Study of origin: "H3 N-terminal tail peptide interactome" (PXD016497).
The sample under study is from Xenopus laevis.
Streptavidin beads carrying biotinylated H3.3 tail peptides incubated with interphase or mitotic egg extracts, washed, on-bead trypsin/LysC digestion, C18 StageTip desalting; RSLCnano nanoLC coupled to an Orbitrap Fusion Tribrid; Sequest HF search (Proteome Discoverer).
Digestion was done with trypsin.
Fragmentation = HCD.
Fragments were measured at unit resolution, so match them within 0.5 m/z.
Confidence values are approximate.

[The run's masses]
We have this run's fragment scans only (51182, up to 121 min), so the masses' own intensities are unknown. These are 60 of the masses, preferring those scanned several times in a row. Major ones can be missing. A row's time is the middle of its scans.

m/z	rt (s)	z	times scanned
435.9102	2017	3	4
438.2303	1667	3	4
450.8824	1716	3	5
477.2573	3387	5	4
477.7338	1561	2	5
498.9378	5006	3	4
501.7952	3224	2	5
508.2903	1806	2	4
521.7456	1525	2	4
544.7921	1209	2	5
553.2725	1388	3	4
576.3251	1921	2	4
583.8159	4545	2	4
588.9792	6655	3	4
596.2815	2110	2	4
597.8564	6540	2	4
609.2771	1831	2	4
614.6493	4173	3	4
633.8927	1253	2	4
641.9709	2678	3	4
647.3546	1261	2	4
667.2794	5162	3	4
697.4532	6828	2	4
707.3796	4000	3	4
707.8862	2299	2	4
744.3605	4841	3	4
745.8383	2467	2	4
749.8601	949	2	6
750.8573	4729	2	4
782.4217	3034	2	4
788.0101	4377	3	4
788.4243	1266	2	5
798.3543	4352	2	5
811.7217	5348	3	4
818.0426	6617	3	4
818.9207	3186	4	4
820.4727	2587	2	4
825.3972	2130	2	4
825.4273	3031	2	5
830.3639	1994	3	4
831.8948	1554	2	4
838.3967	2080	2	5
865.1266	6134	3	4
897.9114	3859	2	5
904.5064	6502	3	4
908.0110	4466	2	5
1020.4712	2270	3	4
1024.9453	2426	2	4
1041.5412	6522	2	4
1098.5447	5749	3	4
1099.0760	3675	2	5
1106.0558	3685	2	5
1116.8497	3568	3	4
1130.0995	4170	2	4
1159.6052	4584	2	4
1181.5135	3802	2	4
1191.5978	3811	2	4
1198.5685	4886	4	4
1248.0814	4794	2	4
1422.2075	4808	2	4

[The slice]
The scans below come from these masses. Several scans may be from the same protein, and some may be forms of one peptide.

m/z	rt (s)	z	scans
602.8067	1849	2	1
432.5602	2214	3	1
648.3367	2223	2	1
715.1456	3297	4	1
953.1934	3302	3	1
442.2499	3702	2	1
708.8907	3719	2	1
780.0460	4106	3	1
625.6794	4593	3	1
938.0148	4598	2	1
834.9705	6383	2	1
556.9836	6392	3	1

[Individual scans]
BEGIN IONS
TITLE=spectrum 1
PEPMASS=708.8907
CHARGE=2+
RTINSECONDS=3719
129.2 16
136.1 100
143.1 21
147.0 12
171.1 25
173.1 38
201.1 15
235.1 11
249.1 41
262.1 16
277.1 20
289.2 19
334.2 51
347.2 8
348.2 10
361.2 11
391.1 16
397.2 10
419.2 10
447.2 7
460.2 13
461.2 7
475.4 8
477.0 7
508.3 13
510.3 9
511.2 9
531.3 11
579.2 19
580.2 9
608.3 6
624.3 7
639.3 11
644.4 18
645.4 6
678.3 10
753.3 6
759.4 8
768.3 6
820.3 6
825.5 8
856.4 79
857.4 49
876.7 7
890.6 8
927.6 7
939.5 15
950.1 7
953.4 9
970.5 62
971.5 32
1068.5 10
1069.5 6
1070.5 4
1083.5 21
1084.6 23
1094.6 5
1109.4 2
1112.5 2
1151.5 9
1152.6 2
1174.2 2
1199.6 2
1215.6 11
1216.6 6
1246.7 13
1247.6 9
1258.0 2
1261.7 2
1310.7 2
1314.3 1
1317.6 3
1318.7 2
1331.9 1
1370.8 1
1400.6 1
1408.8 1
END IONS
Annotation:
- y1 +K, 147.0
- y3 +EA, 347.2
- y4 +L, 460.2
- y5 +A, 531.3
- y6 +L, 644.4
- y7 +D, 759.4
- y8 +P, 856.4
- y9 +N, 970.5
- y10 +I, 1083.5
- y11 +Y, 1246.7
- y11^2, 624.3
- y12 +A, 1317.6
- b2 +VA, 171.1
- b3 +Y, 334.2
- b4 +I, 447.2
- b10, 1070.5
- b11 +E, 1199.6
- y2-NH3, 201.1
- y9-NH3, 953.4
- b9-H2O, 939.5
- a2, 143.1
- a4, 419.2
- imm. Y, 136.1
- y6+i, 645.4
- y8+i, 857.4
- y9+i, 971.5
- y11+i, 1247.6
- y12+i, 1318.7
First choice: VAYINPDLALEAK
Conf.: confident, 99%
Close rivals: none found

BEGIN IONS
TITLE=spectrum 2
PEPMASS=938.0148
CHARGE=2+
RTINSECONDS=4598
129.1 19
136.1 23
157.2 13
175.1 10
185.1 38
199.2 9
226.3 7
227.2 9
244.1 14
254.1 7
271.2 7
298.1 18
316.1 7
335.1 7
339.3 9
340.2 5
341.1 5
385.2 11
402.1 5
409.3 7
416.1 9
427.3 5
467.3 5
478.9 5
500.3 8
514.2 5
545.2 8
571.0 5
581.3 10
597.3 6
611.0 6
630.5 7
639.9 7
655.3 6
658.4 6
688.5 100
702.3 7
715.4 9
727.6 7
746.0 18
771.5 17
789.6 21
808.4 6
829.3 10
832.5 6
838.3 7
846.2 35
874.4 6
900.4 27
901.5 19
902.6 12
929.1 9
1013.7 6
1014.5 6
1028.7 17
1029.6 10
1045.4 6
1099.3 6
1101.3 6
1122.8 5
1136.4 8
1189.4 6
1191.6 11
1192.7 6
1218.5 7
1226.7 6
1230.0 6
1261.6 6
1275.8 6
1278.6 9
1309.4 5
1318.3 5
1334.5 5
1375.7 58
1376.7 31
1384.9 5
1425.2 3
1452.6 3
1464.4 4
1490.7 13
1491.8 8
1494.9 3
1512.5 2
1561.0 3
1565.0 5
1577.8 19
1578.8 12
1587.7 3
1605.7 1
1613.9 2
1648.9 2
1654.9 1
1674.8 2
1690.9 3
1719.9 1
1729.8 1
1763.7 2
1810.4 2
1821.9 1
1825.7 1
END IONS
Annotation:
- y1 +R, 175.1
- y3 +QL, 416.1
- y4 +E, 545.2
- y5 +I, 658.4
- y6 +L, 771.5
- y7 +E, 900.4
- y8 +K, 1028.7
- y9 +Y, 1191.6
- y10 +S, 1278.6
- y10^2, 639.9
- y11 +P, 1375.7
- y11^2, 688.5
- y12 +D, 1490.7
- y12^2, 746.0
- y13 +S, 1577.8
- y13^2, 789.6
- y14 +L, 1690.9
- y14^2, 846.2
- b2 +AL, 185.1
- b3 +L, 298.1
- b4 +S, 385.2
- b5 +D, 500.3
- b6 +P, 597.3
- b14, 1587.7
- y2-NH3, 271.2
- y10-NH3, 1261.6
- b8-H2O, 829.3
- a2, 157.2
- parent-H2O^2, 929.1
- imm. Y, 136.1
- y7+i, 901.5
- y8+i, 1029.6
- y9+i, 1192.7
- y11+i, 1376.7
- y12+i, 1491.8
- y13+i, 1578.8
First choice: ALLSDPSYKELIEQLR
Conf.: confident, 99%
Close rivals: none found

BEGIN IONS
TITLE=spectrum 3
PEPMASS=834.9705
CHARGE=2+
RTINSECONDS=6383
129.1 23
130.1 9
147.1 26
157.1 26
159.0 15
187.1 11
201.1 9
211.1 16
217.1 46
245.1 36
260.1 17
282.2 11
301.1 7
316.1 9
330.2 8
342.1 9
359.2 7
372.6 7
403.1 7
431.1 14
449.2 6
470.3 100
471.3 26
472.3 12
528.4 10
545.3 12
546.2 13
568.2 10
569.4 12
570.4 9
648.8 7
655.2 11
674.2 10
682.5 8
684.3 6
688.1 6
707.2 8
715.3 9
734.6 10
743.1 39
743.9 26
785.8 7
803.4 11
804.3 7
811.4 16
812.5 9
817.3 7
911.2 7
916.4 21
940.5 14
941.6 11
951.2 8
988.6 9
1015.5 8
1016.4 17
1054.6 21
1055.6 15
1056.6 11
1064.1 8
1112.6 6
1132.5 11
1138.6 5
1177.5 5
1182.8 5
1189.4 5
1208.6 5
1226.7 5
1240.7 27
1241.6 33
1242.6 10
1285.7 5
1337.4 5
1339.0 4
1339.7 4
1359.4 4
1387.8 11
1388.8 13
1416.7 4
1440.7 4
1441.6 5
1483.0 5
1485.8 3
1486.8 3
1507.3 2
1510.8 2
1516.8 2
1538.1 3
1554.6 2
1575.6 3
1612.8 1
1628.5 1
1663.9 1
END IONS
Annotation:
- y1 +K, 147.1
- y2 +I, 260.1
- y4 +PL, 470.3
- y5 +V, 569.4
- y6 +I, 682.5
- y7 +E, 811.4
- y8 +E, 940.5
- y9 +N, 1054.6
- y10 +W, 1240.7
- y11 +F, 1387.8
- y12^2 +P, 743.1
- b3 +ALP, 282.2
- y1-H2O, 129.1
- a2, 157.1
- imm. W, 159.0
- y4+i, 471.3
- y7+i, 812.5
- y8+i, 941.6
- y9+i, 1055.6
First choice: ALPFWNEEIVPLIK
Conf.: confident, 99%
Close rivals: none found

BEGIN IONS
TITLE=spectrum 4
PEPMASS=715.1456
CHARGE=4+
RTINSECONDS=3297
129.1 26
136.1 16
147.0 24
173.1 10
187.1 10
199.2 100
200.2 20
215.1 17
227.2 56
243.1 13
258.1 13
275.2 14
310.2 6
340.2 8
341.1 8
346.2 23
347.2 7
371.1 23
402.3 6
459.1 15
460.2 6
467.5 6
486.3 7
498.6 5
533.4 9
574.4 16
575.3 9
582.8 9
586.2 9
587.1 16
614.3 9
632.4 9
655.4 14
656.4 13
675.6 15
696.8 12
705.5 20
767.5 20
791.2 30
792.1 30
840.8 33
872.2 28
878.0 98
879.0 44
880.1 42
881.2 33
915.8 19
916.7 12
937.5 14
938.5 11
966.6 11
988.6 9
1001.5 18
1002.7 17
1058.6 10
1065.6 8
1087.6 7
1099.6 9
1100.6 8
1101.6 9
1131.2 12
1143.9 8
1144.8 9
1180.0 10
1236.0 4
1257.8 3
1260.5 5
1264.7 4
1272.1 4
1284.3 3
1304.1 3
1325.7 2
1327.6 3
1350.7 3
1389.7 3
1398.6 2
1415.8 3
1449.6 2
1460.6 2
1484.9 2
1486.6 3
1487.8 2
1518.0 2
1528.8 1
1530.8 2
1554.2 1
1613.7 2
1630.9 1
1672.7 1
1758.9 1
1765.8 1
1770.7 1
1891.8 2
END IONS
Annotation:
- y1 +K, 147.0
- y2 +Q, 275.2
- y3 +A, 346.2
- y4 +I, 459.1
- y6 +PV, 655.4
- y10^2, 574.4
- y12^2 +SD, 675.6
- y16, 1758.9
- y16^3, 587.1
- y17^2 +D, 937.5
- y18^2 +K, 1001.5
- y19^2 +Q, 1065.6
- y20^2 +M, 1131.2
- y23^3 +LEQ, 878.0
- b2 +LI, 227.2
- b3 +L, 340.2
- b9, 1099.6
- y1-H2O, 129.1
- y2-NH3, 258.1
- y21-H2O^3, 791.2
- b8-H2O, 966.6
- a2, 199.2
- y14^2 or b20^3, 767.5
- y4+i, 460.2
- b9+i, 1100.6
First choice: LILEQMQKDPQALSDHLKNPVIAQK
Conf.: confident, 99%
Close rivals: none found

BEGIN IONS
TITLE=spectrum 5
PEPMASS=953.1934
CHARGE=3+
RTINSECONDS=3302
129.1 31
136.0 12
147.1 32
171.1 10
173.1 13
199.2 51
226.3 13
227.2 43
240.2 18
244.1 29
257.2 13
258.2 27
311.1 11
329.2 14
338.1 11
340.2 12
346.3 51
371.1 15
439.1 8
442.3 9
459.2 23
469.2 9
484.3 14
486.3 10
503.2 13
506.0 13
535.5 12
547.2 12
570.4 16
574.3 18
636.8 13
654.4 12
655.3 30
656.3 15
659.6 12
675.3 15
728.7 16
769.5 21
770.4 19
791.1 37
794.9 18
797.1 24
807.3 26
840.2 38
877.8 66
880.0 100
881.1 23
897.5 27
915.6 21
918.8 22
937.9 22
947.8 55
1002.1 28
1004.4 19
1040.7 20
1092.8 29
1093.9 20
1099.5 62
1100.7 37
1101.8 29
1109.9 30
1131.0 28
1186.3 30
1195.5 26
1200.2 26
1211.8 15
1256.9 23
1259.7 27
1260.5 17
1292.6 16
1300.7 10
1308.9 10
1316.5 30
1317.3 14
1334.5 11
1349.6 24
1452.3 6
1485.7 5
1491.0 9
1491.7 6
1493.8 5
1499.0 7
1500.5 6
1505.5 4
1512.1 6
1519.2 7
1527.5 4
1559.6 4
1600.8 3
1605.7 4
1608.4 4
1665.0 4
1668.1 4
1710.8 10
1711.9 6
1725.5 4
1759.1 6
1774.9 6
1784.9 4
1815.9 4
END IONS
The same neutral mass as scan 4, in a different charge state and at about the same time. Shared peaks include scan 4's y4, y6, y10^2, y12^2, y16, y17^2, y20^2 and y23^3.
Annotation:
- y1 +K, 147.1
- y3 +AQ, 346.3
- y4 +I, 459.2
- y6 +PV, 655.3
- y7 +N, 769.5
- y8 +K, 897.5
- y10^2 +HL, 574.3
- y12^2 +SD, 675.3
- y16, 1759.1
- y16^2, 880.0
- y17^2 +D, 937.9
- y18^2 +K, 1002.1
- y20^2 +MQ, 1131.0
- y21^2 +Q, 1195.5
- y21^3, 797.1
- y22^2 +E, 1259.7
- y22^3, 840.2
- y23^2 +L, 1316.5
- y23^3, 877.8
- b2 +LI, 227.2
- b3 +L, 340.2
- b4 +E, 469.2
- b9, 1099.5
- b15, 1710.8
- b21^2, 1200.2
- b22^2 +I, 1256.9
- b23^2 +A, 1292.6
- y1-H2O, 129.1
- y2-H2O, 257.2
- y2-NH3, 258.2
- y4-NH3, 442.3
- y21-H2O^2, 1186.3
- b13-NH3, 1491.7
- a2, 199.2
- y9^2 or y14-H2O^3, 506.0
- b16-H2O^2 or y24^3, 915.6
- y6+i, 656.3
- b9+i, 1100.7
- b15+i, 1711.9
First choice: LILEQMQKDPQALSDHLKNPVIAQK
Conf.: confident, 99%
Close rivals: none found

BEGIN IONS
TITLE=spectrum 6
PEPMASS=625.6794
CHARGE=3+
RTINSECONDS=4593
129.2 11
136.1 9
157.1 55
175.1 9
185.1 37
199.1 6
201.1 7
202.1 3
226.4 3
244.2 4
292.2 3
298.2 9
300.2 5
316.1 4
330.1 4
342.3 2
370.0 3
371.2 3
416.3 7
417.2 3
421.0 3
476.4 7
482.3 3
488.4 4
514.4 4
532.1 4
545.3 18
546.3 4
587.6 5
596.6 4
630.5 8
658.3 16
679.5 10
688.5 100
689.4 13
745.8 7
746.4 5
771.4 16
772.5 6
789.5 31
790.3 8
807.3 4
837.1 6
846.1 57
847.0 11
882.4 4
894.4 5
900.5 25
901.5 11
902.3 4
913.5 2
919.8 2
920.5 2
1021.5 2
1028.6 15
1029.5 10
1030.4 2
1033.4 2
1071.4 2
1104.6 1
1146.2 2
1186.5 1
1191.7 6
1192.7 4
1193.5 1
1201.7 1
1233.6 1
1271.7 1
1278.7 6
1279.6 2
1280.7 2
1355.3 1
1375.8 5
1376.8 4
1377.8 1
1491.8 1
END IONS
The same neutral mass as scan 2, at another charge and at about the same time. Shared peaks include scan 2's y8, y9, y10, y11, y11^2, y12^2, y13^2 and y14^2.
Annotation:
- y1 +R, 175.1
- y3 +QL, 416.3
- y4 +E, 545.3
- y5 +I, 658.3
- y6 +L, 771.4
- y7 +E, 900.5
- y8 +K, 1028.6
- y9 +Y, 1191.7
- y10 +S, 1278.7
- y11 +P, 1375.8
- y11^2, 688.5
- y12^2 +D, 745.8
- y13^2 +S, 789.5
- y14^2 +L, 846.1
- b2 +AL, 185.1
- b3 +L, 298.2
- b9^2, 488.4
- b10 +E, 1104.6
- y7-H2O, 882.4
- y11-H2O^2, 679.5
- a2 or y1-H2O, 157.1
- imm. Y, 136.1
- y3+i, 417.2
- y4+i, 546.3
- y6+i, 772.5
- y7+i, 901.5
- y8+i, 1029.5
- y9+i, 1192.7
- y10+i, 1279.6
- y11+i, 1376.8
First choice: ALLSDPSYKELIEQLR
Conf.: confident, 99%
Close rivals: none found

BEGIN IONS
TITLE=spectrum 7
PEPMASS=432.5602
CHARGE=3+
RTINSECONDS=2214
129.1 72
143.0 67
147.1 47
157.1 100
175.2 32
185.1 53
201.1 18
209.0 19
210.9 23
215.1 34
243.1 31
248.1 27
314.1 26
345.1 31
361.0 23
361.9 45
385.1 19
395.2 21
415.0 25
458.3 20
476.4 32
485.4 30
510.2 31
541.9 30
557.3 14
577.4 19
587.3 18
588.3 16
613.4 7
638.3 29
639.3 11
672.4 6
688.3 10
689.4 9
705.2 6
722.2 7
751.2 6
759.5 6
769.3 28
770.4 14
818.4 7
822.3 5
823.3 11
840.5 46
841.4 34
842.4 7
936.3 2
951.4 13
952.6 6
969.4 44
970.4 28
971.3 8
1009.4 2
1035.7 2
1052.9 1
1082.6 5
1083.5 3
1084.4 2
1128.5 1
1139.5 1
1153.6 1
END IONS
Annotation:
- y1 +K, 147.1
- y2 +T, 248.1
- y3 +F, 395.2
- y4 +D, 510.2
- y5 +K, 638.3
- y6 +M, 769.3
- y7 +A, 840.5
- y8 +E, 969.4
- y8^2, 485.4
- y9 +L, 1082.6
- y9^2, 541.9
- y9^3, 361.9
- y10 +A, 1153.6
- y10^2, 577.4
- b2 +AA, 143.0
- y1-H2O, 129.1
- y7-H2O, 822.3
- y8-H2O, 951.4
- y8-H2O^2, 476.4
- y5+i, 639.3
- y6+i, 770.4
- y8+i, 970.4
- y9+i, 1083.5
First choice: AAALEAMKDFTK
Conf.: confident, 99%
Close rivals: none found

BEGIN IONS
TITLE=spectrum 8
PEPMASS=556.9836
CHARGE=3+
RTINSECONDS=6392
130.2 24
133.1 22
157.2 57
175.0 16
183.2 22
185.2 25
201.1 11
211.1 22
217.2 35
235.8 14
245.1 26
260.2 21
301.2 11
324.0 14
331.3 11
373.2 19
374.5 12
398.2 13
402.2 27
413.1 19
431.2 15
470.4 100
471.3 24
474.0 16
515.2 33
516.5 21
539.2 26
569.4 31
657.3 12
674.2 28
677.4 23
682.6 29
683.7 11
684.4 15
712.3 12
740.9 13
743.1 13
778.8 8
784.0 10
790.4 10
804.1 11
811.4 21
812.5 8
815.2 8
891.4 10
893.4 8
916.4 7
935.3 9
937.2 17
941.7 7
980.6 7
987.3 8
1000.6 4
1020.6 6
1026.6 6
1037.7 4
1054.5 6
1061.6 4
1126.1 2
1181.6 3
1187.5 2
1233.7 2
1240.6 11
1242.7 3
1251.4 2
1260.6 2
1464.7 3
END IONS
The same neutral mass as scan 3, in a different charge state and at about the same time. Shared peaks include scan 3's y2, y4, y5, y6, y7, y9, y10 and y12^2.
Annotation:
- y2 +IK, 260.2
- y3 +L, 373.2
- y4 +P, 470.4
- y4^2, 235.8
- y5 +V, 569.4
- y6 +I, 682.6
- y7 +E, 811.4
- y9 +NE, 1054.5
- y10 +W, 1240.6
- y12^2 +PF, 743.1
- b2 +AL, 185.2
- b8, 987.3
- y9-NH3, 1037.7
- y13-H2O^2, 790.4
- b6-NH3, 712.3
- b10-H2O, 1181.6
- a2, 157.2
- y4+i, 471.3
- y6+i, 683.7
- y7+i, 812.5
First choice: ALPFWNEEIVPLIK
Conf.: confident, 99%
Close rivals: none found

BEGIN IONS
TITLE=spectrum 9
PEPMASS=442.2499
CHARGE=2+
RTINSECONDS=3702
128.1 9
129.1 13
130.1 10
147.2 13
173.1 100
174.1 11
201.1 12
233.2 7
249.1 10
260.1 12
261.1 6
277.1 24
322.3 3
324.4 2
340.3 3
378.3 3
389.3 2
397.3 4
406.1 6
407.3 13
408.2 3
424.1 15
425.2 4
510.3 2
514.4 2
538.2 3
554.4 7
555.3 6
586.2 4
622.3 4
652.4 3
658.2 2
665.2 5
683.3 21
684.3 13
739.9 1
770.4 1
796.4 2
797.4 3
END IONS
Annotation:
- y1 +K, 147.2
- y2 +L, 260.1
- y3 +F, 407.3
- y4 +F, 554.4
- y5 +E, 683.3
- b2 +SI, 201.1
- y1-H2O, 129.1
- y3-H2O, 389.3
- a2, 173.1
- y3+i, 408.2
First choice: SIEFFLK
Conf.: confident, 99%
Close rivals: none found

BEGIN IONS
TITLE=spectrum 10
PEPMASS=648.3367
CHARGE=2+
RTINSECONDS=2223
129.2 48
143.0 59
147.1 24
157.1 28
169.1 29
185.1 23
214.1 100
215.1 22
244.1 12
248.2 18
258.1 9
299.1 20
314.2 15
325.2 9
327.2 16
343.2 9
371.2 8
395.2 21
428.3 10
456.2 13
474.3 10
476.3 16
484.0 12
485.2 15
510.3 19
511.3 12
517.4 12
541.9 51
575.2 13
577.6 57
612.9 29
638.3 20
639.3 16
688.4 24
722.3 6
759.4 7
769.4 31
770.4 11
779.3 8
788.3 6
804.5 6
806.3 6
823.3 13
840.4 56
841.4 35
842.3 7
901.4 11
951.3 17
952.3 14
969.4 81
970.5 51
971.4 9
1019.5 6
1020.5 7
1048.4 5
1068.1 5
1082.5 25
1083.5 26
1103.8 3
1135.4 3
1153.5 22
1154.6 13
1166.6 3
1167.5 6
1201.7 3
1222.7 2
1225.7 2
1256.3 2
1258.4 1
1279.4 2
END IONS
The same neutral mass as scan 7, at another charge and at about the same time. The peaks in common include scan 7's y6, y7, y8, y8^2, y9, y9^2, y10 and y10^2.
Annotation:
- y1 +K, 147.1
- y2 +T, 248.2
- y3 +F, 395.2
- y4 +D, 510.3
- y5 +K, 638.3
- y6 +M, 769.4
- y7 +A, 840.4
- y8 +E, 969.4
- y8^2, 485.2
- y9 +L, 1082.5
- y9^2, 541.9
- y10 +A, 1153.5
- y10^2, 577.6
- y11^2 +A, 612.9
- b2 +AA, 143.0
- b3 +A, 214.1
- b4 +L, 327.2
- b5 +E, 456.2
- b9, 901.4
- b10 +F, 1048.4
- b11^2 +T, 575.2
- y1-H2O, 129.2
- y10-H2O, 1135.4
- a4, 299.1
- a5, 428.3
- a10, 1020.5
- y6+i, 770.4
- y7+i, 841.4
- y8+i, 970.5
- y10+i, 1154.6
First choice: AAALEAMKDFTK
Conf.: confident, 99%
Close rivals: none found

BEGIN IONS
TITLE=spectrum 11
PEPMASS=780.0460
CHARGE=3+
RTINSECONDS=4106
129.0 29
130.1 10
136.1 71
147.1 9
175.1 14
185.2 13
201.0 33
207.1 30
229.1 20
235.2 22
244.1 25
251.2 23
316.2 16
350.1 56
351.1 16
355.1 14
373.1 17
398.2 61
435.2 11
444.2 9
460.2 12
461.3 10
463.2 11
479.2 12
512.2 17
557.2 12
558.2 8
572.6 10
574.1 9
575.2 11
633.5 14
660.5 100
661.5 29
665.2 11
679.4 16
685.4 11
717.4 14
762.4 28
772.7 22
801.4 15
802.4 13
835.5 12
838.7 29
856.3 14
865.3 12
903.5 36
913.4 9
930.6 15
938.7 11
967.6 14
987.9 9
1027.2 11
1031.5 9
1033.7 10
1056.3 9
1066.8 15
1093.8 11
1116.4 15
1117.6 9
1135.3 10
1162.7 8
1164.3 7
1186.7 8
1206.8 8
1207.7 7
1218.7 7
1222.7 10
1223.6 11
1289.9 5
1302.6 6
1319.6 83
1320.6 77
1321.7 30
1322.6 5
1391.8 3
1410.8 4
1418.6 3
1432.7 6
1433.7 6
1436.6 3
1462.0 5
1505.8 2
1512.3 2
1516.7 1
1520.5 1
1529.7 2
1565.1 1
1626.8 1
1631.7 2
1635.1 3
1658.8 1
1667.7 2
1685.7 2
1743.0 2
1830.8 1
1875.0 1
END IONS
Annotation:
- y1 +R, 175.1
- y4 +TIA, 460.2
- y5 +D, 575.2
- y8 +SLK, 903.5
- y12, 1319.6
- y12^2, 660.5
- y13 +L, 1432.7
- y15^2 +DQ, 838.7
- y17^2 +AE, 938.7
- b2 +YA, 235.2
- b3 +D, 350.1
- b4 +L, 463.2
- b10, 1116.4
- y2-NH3, 229.1
- y5-H2O, 557.2
- y6-H2O, 685.4
- y12-NH3, 1302.6
- b13-NH3, 1418.6
- a2, 207.1
- imm. Y, 136.1
- b3+i, 351.1
- y12+i, 1320.6
- y13+i, 1433.7
First choice: YADLAEDQLPSCESLKDTIAR
Conf.: confident, 99%
Close rivals: none found

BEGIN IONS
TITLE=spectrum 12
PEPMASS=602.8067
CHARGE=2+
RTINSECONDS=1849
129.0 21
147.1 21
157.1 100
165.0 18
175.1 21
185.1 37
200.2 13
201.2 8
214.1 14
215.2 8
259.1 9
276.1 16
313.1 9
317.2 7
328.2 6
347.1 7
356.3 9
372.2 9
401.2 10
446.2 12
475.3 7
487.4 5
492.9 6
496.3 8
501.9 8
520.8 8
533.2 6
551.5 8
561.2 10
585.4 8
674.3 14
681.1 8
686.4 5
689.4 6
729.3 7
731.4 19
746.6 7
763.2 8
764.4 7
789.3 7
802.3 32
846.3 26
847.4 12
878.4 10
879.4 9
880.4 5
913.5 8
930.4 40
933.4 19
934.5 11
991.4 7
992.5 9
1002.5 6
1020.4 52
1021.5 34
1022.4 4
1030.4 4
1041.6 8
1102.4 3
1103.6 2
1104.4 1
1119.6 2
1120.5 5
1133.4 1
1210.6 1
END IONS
Annotation:
- y1 +K, 147.1
- y3 +AV, 317.2
- y4 +E, 446.2
- y5 +D, 561.2
- y6 +L, 674.3
- y7 +D, 789.3
- y8 +G, 846.3
- y9 +S, 933.4
- y10 +S, 1020.4
- b2 +AL, 185.1
- y1-H2O, 129.0
- y10-H2O, 1002.5
- y10-H2O^2, 501.9
- a2, 157.1
- a11, 1030.4
- y8+i, 847.4
- y9+i, 934.5
- y10+i, 1021.5
First choice: ALSSGDLDEAVK
Conf.: confident, 99%
Close rivals: none found

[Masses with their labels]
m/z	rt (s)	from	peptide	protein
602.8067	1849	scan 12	ALSSGDLDEAVK	a variant or close relative of stip1
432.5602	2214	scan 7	AAALEAMKDFTK	stip1
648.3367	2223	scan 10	AAALEAMKDFTK	stip1
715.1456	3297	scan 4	LILEQMQKDPQALSDHLKNPVIAQK	stip1
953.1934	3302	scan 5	LILEQMQKDPQALSDHLKNPVIAQK	stip1
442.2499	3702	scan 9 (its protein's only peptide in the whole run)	SIEFFLK	ercc6l.L (rests on one peptide)
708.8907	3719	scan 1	VAYINPDLALEAK	stip1
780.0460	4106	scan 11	YADLAEDQLPSCESLKDTIAR	pgam1.S
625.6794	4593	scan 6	ALLSDPSYKELIEQLR	stip1
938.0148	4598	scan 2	ALLSDPSYKELIEQLR	stip1
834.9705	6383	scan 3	ALPFWNEEIVPLIK	pgam1.S
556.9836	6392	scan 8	ALPFWNEEIVPLIK	pgam1.S

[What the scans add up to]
- Scans 1, 2, 4, 5, 6, 7, 10 and 12: 5 peptides of Stress-induced-phosphoprotein 1 (stip1, Q7ZWU1) or of its close relatives.
- Scans 3, 8 and 11: 2 peptides of Phosphoglycerate mutase (pgam1.S, Q6AZP8). These scans cover residues 142-176 of its 254 residues.